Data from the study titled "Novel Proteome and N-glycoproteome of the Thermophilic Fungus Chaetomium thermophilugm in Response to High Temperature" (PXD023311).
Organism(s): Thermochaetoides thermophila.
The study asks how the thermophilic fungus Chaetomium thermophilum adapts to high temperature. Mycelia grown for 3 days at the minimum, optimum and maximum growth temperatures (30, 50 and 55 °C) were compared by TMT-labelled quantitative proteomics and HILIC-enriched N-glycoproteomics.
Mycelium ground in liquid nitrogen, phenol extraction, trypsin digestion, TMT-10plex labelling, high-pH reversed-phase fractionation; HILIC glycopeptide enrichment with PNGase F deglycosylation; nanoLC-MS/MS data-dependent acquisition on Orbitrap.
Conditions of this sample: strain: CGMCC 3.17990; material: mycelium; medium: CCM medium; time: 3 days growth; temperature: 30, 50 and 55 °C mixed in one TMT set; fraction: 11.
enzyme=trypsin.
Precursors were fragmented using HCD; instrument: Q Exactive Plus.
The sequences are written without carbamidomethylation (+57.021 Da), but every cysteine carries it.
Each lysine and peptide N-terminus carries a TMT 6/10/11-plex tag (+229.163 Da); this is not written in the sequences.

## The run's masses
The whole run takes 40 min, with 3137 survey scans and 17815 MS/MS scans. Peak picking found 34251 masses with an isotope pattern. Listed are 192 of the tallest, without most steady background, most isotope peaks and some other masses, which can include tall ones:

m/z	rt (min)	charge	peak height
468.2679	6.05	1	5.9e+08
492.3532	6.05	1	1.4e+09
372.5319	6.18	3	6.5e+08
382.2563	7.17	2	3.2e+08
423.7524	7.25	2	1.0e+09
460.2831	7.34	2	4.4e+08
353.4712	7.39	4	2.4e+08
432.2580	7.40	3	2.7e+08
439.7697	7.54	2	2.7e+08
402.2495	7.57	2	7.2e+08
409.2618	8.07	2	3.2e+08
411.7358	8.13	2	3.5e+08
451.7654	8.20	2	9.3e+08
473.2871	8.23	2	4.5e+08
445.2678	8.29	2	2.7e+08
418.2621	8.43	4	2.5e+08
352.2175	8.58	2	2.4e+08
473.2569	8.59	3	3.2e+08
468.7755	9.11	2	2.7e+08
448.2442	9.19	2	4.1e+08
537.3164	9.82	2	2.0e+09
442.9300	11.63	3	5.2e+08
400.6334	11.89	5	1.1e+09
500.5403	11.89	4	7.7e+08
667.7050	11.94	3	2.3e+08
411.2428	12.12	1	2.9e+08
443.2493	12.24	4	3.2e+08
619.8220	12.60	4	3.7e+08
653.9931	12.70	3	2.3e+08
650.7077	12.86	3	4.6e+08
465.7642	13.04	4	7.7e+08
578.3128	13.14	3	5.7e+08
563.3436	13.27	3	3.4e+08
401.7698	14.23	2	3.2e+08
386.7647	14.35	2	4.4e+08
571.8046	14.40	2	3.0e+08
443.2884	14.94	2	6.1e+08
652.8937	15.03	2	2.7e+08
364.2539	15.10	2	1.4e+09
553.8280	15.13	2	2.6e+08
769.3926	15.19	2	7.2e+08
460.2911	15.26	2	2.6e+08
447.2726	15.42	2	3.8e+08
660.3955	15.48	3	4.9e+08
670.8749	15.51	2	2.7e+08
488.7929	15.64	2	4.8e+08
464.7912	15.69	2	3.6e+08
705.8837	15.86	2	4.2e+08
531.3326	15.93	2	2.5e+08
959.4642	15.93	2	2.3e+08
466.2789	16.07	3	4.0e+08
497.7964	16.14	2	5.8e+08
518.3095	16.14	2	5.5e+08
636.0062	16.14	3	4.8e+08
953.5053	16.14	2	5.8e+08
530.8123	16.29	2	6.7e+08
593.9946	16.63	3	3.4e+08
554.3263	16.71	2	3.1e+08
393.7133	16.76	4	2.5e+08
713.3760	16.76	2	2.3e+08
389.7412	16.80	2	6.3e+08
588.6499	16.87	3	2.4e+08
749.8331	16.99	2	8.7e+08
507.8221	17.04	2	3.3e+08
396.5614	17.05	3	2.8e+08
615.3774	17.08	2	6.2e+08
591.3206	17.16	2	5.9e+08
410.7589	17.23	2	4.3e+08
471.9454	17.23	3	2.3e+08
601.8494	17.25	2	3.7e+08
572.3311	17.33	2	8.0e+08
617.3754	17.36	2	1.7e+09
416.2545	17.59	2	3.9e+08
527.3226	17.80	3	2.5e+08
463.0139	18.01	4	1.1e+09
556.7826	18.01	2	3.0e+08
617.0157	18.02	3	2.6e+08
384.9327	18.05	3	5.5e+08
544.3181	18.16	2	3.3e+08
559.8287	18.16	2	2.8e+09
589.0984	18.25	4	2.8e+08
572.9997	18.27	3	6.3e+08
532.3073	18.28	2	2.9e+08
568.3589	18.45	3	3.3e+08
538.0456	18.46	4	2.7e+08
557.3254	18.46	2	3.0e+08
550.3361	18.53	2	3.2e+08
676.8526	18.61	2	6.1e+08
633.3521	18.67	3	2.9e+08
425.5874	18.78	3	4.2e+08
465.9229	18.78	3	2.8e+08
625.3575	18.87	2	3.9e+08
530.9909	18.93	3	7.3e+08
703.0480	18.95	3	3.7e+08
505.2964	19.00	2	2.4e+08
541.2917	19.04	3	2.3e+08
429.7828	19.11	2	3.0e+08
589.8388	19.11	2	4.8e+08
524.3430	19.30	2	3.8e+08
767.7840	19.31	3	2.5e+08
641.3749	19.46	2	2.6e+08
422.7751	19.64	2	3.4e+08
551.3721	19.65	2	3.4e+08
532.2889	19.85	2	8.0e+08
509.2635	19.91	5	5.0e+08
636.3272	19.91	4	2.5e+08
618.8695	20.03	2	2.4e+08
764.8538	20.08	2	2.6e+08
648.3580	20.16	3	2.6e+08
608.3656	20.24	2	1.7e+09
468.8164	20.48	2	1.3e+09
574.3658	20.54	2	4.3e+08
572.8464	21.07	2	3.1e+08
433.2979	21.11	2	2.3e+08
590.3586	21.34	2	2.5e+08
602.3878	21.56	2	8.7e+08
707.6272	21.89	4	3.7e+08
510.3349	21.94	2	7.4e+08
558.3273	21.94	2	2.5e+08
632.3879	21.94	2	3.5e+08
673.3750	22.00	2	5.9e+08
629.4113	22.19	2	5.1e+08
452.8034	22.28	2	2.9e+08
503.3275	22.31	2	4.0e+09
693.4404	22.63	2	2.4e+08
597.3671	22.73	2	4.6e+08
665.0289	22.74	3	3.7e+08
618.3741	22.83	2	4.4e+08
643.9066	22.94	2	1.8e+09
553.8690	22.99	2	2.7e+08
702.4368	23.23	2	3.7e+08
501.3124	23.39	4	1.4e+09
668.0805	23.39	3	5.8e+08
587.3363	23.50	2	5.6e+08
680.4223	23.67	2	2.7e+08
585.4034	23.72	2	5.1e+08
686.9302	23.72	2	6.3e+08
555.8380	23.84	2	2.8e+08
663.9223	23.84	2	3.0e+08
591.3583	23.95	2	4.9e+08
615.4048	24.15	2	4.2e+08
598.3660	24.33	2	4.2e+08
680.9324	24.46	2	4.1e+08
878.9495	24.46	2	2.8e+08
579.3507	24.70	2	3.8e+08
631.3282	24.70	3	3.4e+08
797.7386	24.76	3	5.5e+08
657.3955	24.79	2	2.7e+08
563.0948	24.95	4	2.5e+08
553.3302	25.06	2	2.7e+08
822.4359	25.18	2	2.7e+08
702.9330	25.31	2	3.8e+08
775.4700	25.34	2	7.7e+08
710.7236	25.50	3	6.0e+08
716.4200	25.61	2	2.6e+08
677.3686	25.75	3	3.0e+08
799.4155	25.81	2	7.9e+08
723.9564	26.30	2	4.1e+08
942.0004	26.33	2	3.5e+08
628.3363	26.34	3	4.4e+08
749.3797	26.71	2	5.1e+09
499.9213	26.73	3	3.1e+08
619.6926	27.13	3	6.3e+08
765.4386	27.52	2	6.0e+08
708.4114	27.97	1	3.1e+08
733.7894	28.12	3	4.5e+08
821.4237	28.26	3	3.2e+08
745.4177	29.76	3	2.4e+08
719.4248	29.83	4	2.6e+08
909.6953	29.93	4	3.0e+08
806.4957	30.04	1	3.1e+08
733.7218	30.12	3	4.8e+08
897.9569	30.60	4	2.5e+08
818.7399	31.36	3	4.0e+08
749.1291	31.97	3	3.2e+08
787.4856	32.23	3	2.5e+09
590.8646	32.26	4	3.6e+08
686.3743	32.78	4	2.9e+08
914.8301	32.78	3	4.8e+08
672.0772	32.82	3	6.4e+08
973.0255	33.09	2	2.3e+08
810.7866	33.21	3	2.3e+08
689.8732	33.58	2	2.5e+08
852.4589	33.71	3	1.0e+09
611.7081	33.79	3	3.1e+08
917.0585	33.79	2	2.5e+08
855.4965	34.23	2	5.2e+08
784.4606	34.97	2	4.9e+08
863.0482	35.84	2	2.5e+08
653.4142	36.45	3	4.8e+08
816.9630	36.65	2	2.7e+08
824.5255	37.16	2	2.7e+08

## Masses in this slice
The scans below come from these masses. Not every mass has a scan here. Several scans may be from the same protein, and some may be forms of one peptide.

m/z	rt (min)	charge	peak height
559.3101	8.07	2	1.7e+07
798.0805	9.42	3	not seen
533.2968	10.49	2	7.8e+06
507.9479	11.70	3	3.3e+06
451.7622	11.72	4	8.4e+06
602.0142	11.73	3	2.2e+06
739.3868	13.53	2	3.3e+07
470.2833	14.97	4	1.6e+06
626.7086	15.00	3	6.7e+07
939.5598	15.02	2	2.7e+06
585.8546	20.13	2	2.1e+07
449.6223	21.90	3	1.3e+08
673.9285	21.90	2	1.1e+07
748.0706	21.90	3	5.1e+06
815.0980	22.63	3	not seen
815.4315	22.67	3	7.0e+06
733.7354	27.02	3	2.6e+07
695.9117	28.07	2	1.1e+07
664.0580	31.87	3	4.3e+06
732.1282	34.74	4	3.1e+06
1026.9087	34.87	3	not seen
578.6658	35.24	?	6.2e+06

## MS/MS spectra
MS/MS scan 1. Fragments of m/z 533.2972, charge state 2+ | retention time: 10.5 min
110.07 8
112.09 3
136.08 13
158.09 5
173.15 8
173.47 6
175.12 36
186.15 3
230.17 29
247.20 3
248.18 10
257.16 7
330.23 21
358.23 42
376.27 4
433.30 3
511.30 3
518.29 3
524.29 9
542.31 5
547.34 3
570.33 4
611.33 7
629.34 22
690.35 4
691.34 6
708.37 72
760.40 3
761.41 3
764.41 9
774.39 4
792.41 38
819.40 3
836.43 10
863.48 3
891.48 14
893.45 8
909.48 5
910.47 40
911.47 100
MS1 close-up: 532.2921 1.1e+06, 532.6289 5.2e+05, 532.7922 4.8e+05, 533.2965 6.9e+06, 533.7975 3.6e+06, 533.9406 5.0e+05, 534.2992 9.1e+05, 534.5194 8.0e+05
Leading candidate: QPSSYVR
Confidence in the match: almost certain
Alternatives: none close
Protein: Putative transporter protein (CTHT_0020400, G0S3B3, Chaetomium thermophilum)
Annotated peaks: immonium R-NH3 112.09 | immonium Y 136.08 | y1-NH3 158.09 | y1 175.12 | cleaved tag 230.17 | y2-NH3 257.16 | a1 330.23 | b1 358.23 | b3 542.31 | b4-H2O 611.33 | b4 629.34 | y6-H2O 690.35 | y6-NH3 691.34 | y6 708.37 | a5 764.41 | b5-H2O 774.39 | b5 792.41 | a6 863.48 | b6 891.48

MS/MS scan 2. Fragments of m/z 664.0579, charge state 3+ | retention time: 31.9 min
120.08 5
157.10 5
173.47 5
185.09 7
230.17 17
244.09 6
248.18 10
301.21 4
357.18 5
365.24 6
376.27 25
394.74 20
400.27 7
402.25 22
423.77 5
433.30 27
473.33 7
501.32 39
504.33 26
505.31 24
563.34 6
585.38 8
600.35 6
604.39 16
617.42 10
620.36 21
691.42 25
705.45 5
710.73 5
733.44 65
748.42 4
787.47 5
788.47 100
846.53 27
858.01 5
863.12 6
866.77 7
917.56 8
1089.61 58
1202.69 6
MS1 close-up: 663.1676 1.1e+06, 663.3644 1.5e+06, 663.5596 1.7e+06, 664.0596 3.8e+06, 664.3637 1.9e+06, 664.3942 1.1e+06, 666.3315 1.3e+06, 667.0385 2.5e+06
Leading candidate: AVYGLLAGDIPSVEK
Confidence in the match: almost certain
Alternatives: none close
Protein: Nucleoporin NUP84 (NUP84, G0SER9, Chaetomium thermophilum)
Annotated peaks: int(PS-CO) 157.10 | int(PS) 185.09 | cleaved tag 230.17 | int(AGD) 244.09 | b1 301.21 | int(LAGD) 357.18 | y1 376.27 | y5++ 394.74 | b2 400.27 | y2 505.31 | b3 563.34 | y3 604.39 | b4 620.36 | y4 691.42 | a5 705.45 | b5 733.44 | y5 788.47 | b6 846.53 | b7 917.56 | b9 1089.61 | b10 1202.69

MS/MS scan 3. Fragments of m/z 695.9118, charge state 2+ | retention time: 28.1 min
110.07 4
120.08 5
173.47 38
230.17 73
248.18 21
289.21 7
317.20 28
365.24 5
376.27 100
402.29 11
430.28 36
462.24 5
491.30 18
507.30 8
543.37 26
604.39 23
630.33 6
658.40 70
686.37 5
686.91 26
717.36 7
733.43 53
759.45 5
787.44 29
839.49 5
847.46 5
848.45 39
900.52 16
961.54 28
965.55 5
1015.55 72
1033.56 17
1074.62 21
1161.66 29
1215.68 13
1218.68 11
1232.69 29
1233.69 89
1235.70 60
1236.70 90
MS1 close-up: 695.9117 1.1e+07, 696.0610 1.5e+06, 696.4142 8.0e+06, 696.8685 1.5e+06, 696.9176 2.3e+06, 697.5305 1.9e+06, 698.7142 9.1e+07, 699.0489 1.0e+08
Leading candidate: SLLDELDK
Confidence in the match: almost certain
Alternatives: none close
Protein: GID complex catalytic subunit 2 (CTHT_0073600, G0SHW4, Chaetomium thermophilum)
Annotated peaks: cleaved tag 230.17 | a1 289.21 | b1 317.20 | y1 376.27 | a2 402.29 | b2 430.28 | y2 491.30 | b3 543.37 | y3 604.39 | b4 658.40 | precursor-H2O++ 686.91 | y4 733.43 | a5 759.45 | b5 787.44 | y5 848.45 | b6 900.52 | y6 961.54 | b7 1015.55 | y7 1074.62

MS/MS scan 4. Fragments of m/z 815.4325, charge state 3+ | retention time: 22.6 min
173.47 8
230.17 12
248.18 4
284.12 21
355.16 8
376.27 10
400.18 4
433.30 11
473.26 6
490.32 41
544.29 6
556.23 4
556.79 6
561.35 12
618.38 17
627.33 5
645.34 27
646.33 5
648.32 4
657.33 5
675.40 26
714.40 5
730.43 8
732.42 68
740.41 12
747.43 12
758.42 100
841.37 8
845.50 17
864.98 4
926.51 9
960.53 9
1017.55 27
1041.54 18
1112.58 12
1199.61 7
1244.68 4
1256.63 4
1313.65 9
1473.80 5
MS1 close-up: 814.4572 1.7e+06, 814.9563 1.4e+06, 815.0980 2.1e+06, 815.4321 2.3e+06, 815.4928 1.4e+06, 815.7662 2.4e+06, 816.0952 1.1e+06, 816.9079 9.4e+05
Leading candidate: QDATLPADASGGLGDLGGGAGGK picked at isotope +1
Confidence in the match: almost certain
Alternatives: none close
Protein: Protein kinase domain-containing protein (CTHT_0041300, G0SA79, Chaetomium thermophilum)
Annotated peaks: cleaved tag 230.17 | int(PAD) 284.12 | int(PADA) 355.16 | y1 376.27 | y2 433.30 | b2 473.26 | y3 490.32 | b3 544.29 | y4 561.35 | y5 618.38 | b4-H2O 627.33 | b4 645.34 | y6 675.40 | a5 730.43 | y7 732.42 | b5-H2O 740.41 | b5 758.42 | y8 845.50 | b7 926.51 | y9 960.53 | y10 1017.55 | b8 1041.54 | b9 1112.58 | b10 1199.61 | y13 1244.68 | b11 1256.63 | b12 1313.65

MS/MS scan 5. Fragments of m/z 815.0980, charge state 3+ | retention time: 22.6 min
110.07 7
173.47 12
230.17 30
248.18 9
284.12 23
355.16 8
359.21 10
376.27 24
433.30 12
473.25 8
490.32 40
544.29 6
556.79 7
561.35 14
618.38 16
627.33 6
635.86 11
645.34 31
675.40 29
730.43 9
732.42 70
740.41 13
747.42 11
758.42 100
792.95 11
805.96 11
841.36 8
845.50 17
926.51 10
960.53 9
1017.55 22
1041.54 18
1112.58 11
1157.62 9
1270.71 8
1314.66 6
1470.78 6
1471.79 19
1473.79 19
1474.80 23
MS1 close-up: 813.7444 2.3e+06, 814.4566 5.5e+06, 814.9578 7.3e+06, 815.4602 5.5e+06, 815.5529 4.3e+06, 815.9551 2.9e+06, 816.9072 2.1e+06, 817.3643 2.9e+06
Leading candidate: QDATLPADASGGLGDLGGGAGGK
Confidence in the match: almost certain
Alternatives: none close
Protein: Protein kinase domain-containing protein (CTHT_0041300, G0SA79, Chaetomium thermophilum)
Annotated peaks: cleaved tag 230.17 | int(PAD) 284.12 | int(PADA) 355.16 | y1 376.27 | y2 433.30 | b2 473.25 | y3 490.32 | b3 544.29 | y4 561.35 | y5 618.38 | b4-H2O 627.33 | b4 645.34 | y6 675.40 | a5 730.43 | y7 732.42 | b5-H2O 740.41 | b5 758.42 | y8 845.50 | b7 926.51 | y9 960.53 | y10 1017.55 | b8 1041.54 | b9 1112.58

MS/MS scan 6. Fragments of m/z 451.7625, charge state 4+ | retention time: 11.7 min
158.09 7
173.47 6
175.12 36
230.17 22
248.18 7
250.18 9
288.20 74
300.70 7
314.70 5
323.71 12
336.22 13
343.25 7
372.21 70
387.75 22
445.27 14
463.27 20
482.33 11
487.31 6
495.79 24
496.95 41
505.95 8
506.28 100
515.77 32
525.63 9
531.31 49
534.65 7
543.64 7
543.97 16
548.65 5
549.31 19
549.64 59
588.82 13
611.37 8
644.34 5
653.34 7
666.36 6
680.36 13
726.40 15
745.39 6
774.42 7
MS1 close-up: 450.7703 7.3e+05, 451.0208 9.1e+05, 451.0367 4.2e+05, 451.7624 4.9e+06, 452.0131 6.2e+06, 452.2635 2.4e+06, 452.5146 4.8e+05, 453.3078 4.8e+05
Leading candidate: LREDATDKEIR
Confidence in the match: almost certain
Alternatives: none close
Protein: Protein kinase domain-containing protein (CTHT_0041300, G0SA79, Chaetomium thermophilum)
Annotated peaks: y1-NH3 158.09 | y1 175.12 | cleaved tag 230.17 | b2++ 250.18 | y2 288.20 | b3++ 314.70 | b1 343.25 | b4++ 372.21 | y4++ 387.75 | y5++ 445.27 | b8+++ 463.27 | b2-NH3 482.33 | int(KE) 487.31 | y6++ 495.79 | b9+++ 506.28 | b7++ 515.77 | y7++ 531.31 | b10+++ 543.97 | y8++ 588.82 | b3-NH3 611.37 | y9-H2O++ 644.34 | y9++ 653.34 | b4-NH3 726.40

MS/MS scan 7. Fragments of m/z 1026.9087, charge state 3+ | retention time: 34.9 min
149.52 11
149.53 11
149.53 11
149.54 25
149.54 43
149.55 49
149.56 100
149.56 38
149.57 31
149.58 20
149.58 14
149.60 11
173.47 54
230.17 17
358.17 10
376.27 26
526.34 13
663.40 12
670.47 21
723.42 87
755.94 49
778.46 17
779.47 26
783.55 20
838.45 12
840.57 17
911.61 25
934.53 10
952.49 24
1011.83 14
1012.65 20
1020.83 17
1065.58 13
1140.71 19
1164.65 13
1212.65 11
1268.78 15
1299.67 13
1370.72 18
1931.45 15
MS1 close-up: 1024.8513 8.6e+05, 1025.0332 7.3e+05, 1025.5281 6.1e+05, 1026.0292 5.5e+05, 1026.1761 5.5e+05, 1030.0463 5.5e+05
Leading candidate: IITILGATGAQGQGVVASFINDPSYK
Confidence in the match: almost certain
Alternatives: none close
Protein: NmrA-like domain-containing protein (CTHT_0019960, G0S375, Chaetomium thermophilum)
Annotated peaks: cleaved tag 230.17 | int(TGAQ) 358.17 | y1 376.27 | b4 670.47 | y4 723.42 | b5 783.55 | y5 838.45 | b6 840.57 | b7 911.61 | y6 952.49 | b8 1012.65 | y7 1065.58 | b10 1140.71 | y8 1212.65 | b11 1268.78 | y9 1299.67 | y10 1370.72

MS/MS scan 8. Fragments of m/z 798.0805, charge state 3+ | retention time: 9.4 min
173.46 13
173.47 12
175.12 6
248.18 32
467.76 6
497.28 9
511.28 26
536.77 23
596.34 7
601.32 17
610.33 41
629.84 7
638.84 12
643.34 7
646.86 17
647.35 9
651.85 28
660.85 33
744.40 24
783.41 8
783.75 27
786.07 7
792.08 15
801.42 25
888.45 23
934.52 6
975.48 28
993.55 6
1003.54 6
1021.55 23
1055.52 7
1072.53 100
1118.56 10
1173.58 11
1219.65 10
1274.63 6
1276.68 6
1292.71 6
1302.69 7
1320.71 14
Leading candidate: no peptide assigned

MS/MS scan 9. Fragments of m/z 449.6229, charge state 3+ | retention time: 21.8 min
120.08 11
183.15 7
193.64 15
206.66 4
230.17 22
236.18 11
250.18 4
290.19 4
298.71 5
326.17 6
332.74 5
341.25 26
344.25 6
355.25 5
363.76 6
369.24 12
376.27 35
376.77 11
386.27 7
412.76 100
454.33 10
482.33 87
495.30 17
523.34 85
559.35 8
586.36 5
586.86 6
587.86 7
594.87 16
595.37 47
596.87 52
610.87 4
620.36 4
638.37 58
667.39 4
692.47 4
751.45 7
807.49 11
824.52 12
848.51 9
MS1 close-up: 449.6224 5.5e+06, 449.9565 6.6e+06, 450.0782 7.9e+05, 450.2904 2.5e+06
Leading candidate: RLPIDFK
Confidence in the match: almost certain
Alternatives: none close
Protein: Proteasome subunit beta (CTHT_0065060, G0SG52, Chaetomium thermophilum)
Annotated peaks: immonium F 120.08 | b1++ 193.64 | cleaved tag 230.17 | b2++ 250.18 | b3-NH3++ 290.19 | b3++ 298.71 | int(PID) 326.17 | b4++ 355.25 | y1 376.27 | b1 386.27 | b5++ 412.76 | b2-NH3 482.33 | y2 523.34 | y3-H2O 620.36 | y3 638.37 | b4-NH3 692.47 | y4 751.45 | b5-NH3 807.49 | b5 824.52 | y5 848.51

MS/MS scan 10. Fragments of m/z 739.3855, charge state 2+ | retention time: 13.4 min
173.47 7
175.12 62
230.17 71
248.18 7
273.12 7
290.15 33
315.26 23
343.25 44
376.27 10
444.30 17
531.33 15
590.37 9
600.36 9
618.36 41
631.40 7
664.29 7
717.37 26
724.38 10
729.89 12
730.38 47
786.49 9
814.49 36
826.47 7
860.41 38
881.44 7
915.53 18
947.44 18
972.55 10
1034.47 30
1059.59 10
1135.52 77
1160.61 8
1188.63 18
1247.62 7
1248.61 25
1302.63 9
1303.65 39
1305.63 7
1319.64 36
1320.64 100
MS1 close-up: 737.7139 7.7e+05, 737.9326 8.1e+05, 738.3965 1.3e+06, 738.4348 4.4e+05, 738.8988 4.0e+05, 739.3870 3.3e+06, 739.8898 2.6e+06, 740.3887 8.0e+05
Leading candidate: LTSSPVTGSEDR
Confidence in the match: almost certain
Alternatives: none close
Protein: Uncharacterized protein (CTHT_0003820, G0RZQ7, Chaetomium thermophilum)
Annotated peaks: y1 175.12 | cleaved tag 230.17 | y2-NH3 273.12 | y2 290.15 | a1 315.26 | b1 343.25 | b2 444.30 | b3 531.33 | a4 590.37 | b4-H2O 600.36 | b4 618.36 | y6 664.29 | precursor-H2O++ 730.38 | a6 786.49 | b6 814.49 | y8 860.41 | b7 915.53 | y9 947.44 | b8 972.55 | y10 1034.47 | b9 1059.59 | y11 1135.52 | b10 1188.63 | b11 1303.65

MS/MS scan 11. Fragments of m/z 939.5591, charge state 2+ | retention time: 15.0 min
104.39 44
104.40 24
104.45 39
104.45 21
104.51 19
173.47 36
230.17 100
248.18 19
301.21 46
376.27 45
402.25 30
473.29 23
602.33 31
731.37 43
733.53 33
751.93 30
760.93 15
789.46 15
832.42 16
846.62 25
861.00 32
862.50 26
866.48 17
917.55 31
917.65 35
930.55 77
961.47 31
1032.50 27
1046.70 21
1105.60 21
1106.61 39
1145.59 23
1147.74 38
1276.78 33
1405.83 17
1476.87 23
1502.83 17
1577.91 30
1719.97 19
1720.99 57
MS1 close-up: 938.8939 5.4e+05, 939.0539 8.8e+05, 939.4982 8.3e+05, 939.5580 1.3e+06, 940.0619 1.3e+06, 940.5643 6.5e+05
Leading candidate: ATAEETEALKK
Confidence in the match: almost certain
Alternatives: none close
Protein: enoyl-[acyl-carrier-protein] reductase (CTHT_0013250, G0S1D9, Chaetomium thermophilum)
Annotated peaks: cleaved tag 230.17 | b1 301.21 | y1 376.27 | b2 402.25 | b3 473.29 | b4 602.33 | b5 731.37 | y2 733.53 | b10++ 751.93 | y10++ 789.46 | b6 832.42 | y3 846.62 | y4 917.65 | precursor-H2O++ 930.55 | b7 961.47 | b8 1032.50 | y5 1046.70 | b9 1145.59 | y6 1147.74 | y7 1276.78 | y8 1405.83 | y9 1476.87 | b10 1502.83 | y10 1577.91

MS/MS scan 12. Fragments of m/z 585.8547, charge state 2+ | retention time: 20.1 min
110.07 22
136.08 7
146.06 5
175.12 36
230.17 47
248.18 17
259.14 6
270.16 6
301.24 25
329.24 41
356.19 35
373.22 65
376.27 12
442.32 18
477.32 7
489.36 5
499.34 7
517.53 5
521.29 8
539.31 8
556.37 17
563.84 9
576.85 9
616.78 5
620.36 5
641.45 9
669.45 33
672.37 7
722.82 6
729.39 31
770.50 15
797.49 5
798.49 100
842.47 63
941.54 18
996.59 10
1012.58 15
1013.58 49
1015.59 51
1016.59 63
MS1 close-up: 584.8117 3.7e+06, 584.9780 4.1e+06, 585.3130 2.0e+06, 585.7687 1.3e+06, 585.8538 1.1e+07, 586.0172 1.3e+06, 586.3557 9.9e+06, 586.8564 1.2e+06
Leading candidate: VLGGLEPTR
Confidence in the match: almost certain
Alternatives: none close
Protein: Type 2C protein phosphatase-like protein (CTHT_0005940, G0RY99, Chaetomium thermophilum)
Annotated peaks: y1 175.12 | cleaved tag 230.17 | y2-NH3 259.14 | a1 301.24 | b1 329.24 | y3-NH3 356.19 | y3 373.22 | b2 442.32 | b3 499.34 | b4 556.37 | precursor-H2O++ 576.85 | a5 641.45 | b5 669.45 | y6 672.37 | y7 729.39 | a6 770.50 | b6 798.49 | y8 842.47 | b8 996.59

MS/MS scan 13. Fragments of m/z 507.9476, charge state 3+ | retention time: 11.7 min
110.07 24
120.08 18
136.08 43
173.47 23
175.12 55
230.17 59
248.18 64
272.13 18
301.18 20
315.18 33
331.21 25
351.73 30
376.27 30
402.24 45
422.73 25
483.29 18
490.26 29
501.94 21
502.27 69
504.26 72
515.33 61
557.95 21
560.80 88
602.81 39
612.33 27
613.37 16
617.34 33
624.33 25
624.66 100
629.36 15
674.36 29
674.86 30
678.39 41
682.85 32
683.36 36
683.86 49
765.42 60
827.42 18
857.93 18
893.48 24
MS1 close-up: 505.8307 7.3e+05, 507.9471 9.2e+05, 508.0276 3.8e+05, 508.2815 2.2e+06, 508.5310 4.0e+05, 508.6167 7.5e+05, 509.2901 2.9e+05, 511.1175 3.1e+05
Leading candidate: RNEQSYLINR
Confidence in the match: almost certain
Alternatives: none close
Protein: Type 2C protein phosphatase-like protein (CTHT_0005940, G0RY99, Chaetomium thermophilum)
Annotated peaks: immonium Y 136.08 | y1 175.12 | cleaved tag 230.17 | y2-NH3 272.13 | b3++ 315.18 | y3 402.24 | b5++ 422.73 | b2-NH3 483.29 | precursor-H2O+++ 501.94 | precursor-NH3+++ 502.27 | b6++ 504.26 | y4 515.33 | b7++ 560.80 | b3-NH3 612.33 | b8++ 617.34 | b3 629.36 | b9++ 674.36 | b9++ M+1 674.86 | y5 678.39 | y6 765.42 | b5-NH3 827.42 | y7 893.48

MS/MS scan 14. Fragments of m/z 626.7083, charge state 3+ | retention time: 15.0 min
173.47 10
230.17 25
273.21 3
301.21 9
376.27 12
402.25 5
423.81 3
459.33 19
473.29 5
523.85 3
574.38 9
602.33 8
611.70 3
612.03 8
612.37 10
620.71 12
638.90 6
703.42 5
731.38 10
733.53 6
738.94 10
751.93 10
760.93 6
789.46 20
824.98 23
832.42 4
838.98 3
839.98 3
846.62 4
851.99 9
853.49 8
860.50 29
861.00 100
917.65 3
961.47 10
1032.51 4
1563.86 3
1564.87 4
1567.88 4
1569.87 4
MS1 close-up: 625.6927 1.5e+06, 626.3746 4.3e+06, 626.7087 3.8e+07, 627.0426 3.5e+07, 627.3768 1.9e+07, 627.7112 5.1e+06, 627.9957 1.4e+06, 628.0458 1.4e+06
Same neutral mass as scan 11, in a different charge state and at about the same time. Shared peaks include that scan's b7, b8, b10++, y1, y2, y3, y4 and y10++.
Leading candidate: ATAEETEALKK
Confidence in the match: almost certain
Alternatives: none close
Protein: enoyl-[acyl-carrier-protein] reductase (CTHT_0013250, G0S1D9, Chaetomium thermophilum)
Annotated peaks: cleaved tag 230.17 | a1 273.21 | b1 301.21 | y1 376.27 | b2 402.25 | y3++ 423.81 | y4++ 459.33 | b3 473.29 | y5++ 523.85 | y6++ 574.38 | b4 602.33 | precursor-H2O+++ 620.71 | y7++ 638.90 | y8++ 703.42 | b5 731.38 | y2 733.53 | y9++ 738.94 | b10++ 751.93 | y10++ 789.46 | b6 832.42 | y3 846.62 | y4 917.65 | b7 961.47 | b8 1032.51

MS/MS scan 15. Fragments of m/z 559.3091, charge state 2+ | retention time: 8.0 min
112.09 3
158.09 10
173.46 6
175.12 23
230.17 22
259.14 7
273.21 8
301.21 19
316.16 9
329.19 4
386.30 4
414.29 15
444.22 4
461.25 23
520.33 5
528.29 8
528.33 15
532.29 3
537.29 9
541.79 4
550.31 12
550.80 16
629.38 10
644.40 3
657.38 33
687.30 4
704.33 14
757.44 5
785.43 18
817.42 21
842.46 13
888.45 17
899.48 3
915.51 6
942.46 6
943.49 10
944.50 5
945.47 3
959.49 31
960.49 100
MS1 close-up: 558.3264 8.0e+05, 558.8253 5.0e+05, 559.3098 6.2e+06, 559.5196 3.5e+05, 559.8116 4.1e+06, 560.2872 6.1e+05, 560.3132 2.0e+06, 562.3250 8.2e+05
Leading candidate: AINEQGTR
Confidence in the match: almost certain
Alternatives: none close
Protein: Uncharacterized protein (CTHT_0003820, G0RZQ7, Chaetomium thermophilum)
Annotated peaks: immonium R-NH3 112.09 | y1-NH3 158.09 | y1 175.12 | cleaved tag 230.17 | y2-NH3 259.14 | a1 273.21 | b1 301.21 | y3-NH3 316.16 | a2 386.30 | b2 414.29 | y4-NH3 444.22 | y4 461.25 | b3 528.33 | precursor-H2O++ 550.31 | precursor-NH3++ 550.80 | a4 629.38 | b4 657.38 | y6-NH3 687.30 | y6 704.33 | a5 757.44 | b5 785.43 | y7 817.42 | b6 842.46

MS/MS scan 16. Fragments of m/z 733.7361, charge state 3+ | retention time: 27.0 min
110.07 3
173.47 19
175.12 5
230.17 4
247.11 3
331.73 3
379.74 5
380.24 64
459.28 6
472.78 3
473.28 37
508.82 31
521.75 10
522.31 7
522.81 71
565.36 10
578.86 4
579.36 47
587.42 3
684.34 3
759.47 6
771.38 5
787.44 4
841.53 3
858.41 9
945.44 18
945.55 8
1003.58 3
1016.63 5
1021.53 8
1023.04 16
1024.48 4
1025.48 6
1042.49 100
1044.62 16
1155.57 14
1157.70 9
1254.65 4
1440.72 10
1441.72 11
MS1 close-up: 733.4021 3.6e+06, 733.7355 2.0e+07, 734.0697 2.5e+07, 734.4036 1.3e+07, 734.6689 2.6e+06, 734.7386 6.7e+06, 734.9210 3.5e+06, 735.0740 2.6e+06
Leading candidate: KGDWVIPSSSGFGTFR
Confidence in the match: almost certain
Alternatives: none close
Protein: enoyl-[acyl-carrier-protein] reductase (CTHT_0013250, G0S1D9, Chaetomium thermophilum)
Annotated peaks: y1 175.12 | cleaved tag 230.17 | b3++ 380.24 | b4++ 473.28 | y10++ 521.75 | b5++ 522.81 | b6++ 579.36 | b1 587.42 | y6 684.34 | b3 759.47 | y7 771.38 | y8 858.41 | y9 945.44 | b4 945.55 | a5 1016.63 | y10-H2O 1024.48 | y10 1042.49 | b5 1044.62 | y11 1155.57 | b6 1157.70 | y12 1254.65 | y13 1440.72 | y13 M+1 1441.72

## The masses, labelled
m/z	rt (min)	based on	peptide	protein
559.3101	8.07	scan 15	AINEQGTR	Uncharacterized protein (G0RZQ7)
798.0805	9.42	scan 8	no label	-
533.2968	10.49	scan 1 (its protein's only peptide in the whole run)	QPSSYVR	Putative transporter protein (G0S3B3) (rests on one peptide)
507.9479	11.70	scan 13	RNEQSYLINR	Type 2C protein phosphatase-like protein (G0RY99)
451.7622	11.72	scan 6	LREDATDKEIR	Protein kinase domain-containing protein (G0SA79)
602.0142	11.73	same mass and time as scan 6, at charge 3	LREDATDKEIR	Protein kinase domain-containing protein (G0SA79)
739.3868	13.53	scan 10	LTSSPVTGSEDR	Uncharacterized protein (G0RZQ7)
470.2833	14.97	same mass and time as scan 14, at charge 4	ATAEETEALKK	enoyl-[acyl-carrier-protein] reductase (G0S1D9)
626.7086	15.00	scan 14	ATAEETEALKK	enoyl-[acyl-carrier-protein] reductase (G0S1D9)
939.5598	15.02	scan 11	ATAEETEALKK	enoyl-[acyl-carrier-protein] reductase (G0S1D9)
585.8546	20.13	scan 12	VLGGLEPTR	Type 2C protein phosphatase-like protein (G0RY99)
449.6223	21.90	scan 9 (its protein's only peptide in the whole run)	RLPIDFK	Proteasome subunit beta (G0SG52) (rests on one peptide)
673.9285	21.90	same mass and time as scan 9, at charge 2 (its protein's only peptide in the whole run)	RLPIDFK	Proteasome subunit beta (G0SG52) (rests on one peptide)
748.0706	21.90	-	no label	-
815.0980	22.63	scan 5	QDATLPADASGGLGDLGGGAGGK	Protein kinase domain-containing protein (G0SA79)
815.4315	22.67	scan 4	QDATLPADASGGLGDLGGGAGGK picked at isotope +1	Protein kinase domain-containing protein (G0SA79)
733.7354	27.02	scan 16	KGDWVIPSSSGFGTFR	enoyl-[acyl-carrier-protein] reductase (G0S1D9)
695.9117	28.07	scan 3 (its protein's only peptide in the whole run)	SLLDELDK	GID complex catalytic subunit 2 (G0SHW4) (rests on one peptide)
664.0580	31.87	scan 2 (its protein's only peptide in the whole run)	AVYGLLAGDIPSVEK	NUP84 (rests on one peptide)
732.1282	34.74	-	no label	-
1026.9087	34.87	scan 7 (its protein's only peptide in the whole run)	IITILGATGAQGQGVVASFINDPSYK	NmrA-like domain-containing protein (G0S375) (rests on one peptide)
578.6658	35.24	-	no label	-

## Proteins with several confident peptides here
- Scans 4, 5 and 6: 2 peptides of Protein kinase domain-containing protein (CTHT_0041300, G0SA79, Chaetomium thermophilum). These scans cover residues 330-340 and 520-542 of its 582 residues.
- Scans 10 and 15: 2 peptides of Uncharacterized protein (CTHT_0003820, G0RZQ7, Chaetomium thermophilum). These scans cover residues 10-21 and 378-385 of its 479 residues.
- Scans 11, 14 and 16: 2 peptides of enoyl-[acyl-carrier-protein] reductase (CTHT_0013250, G0S1D9, Chaetomium thermophilum). These scans cover residues 151-166 and 268-278 of its 439 residues.
- Scans 12 and 13: 2 peptides of Type 2C protein phosphatase-like protein (CTHT_0005940, G0RY99, Chaetomium thermophilum). These scans cover residues 192-201 and 403-411 of its 639 residues.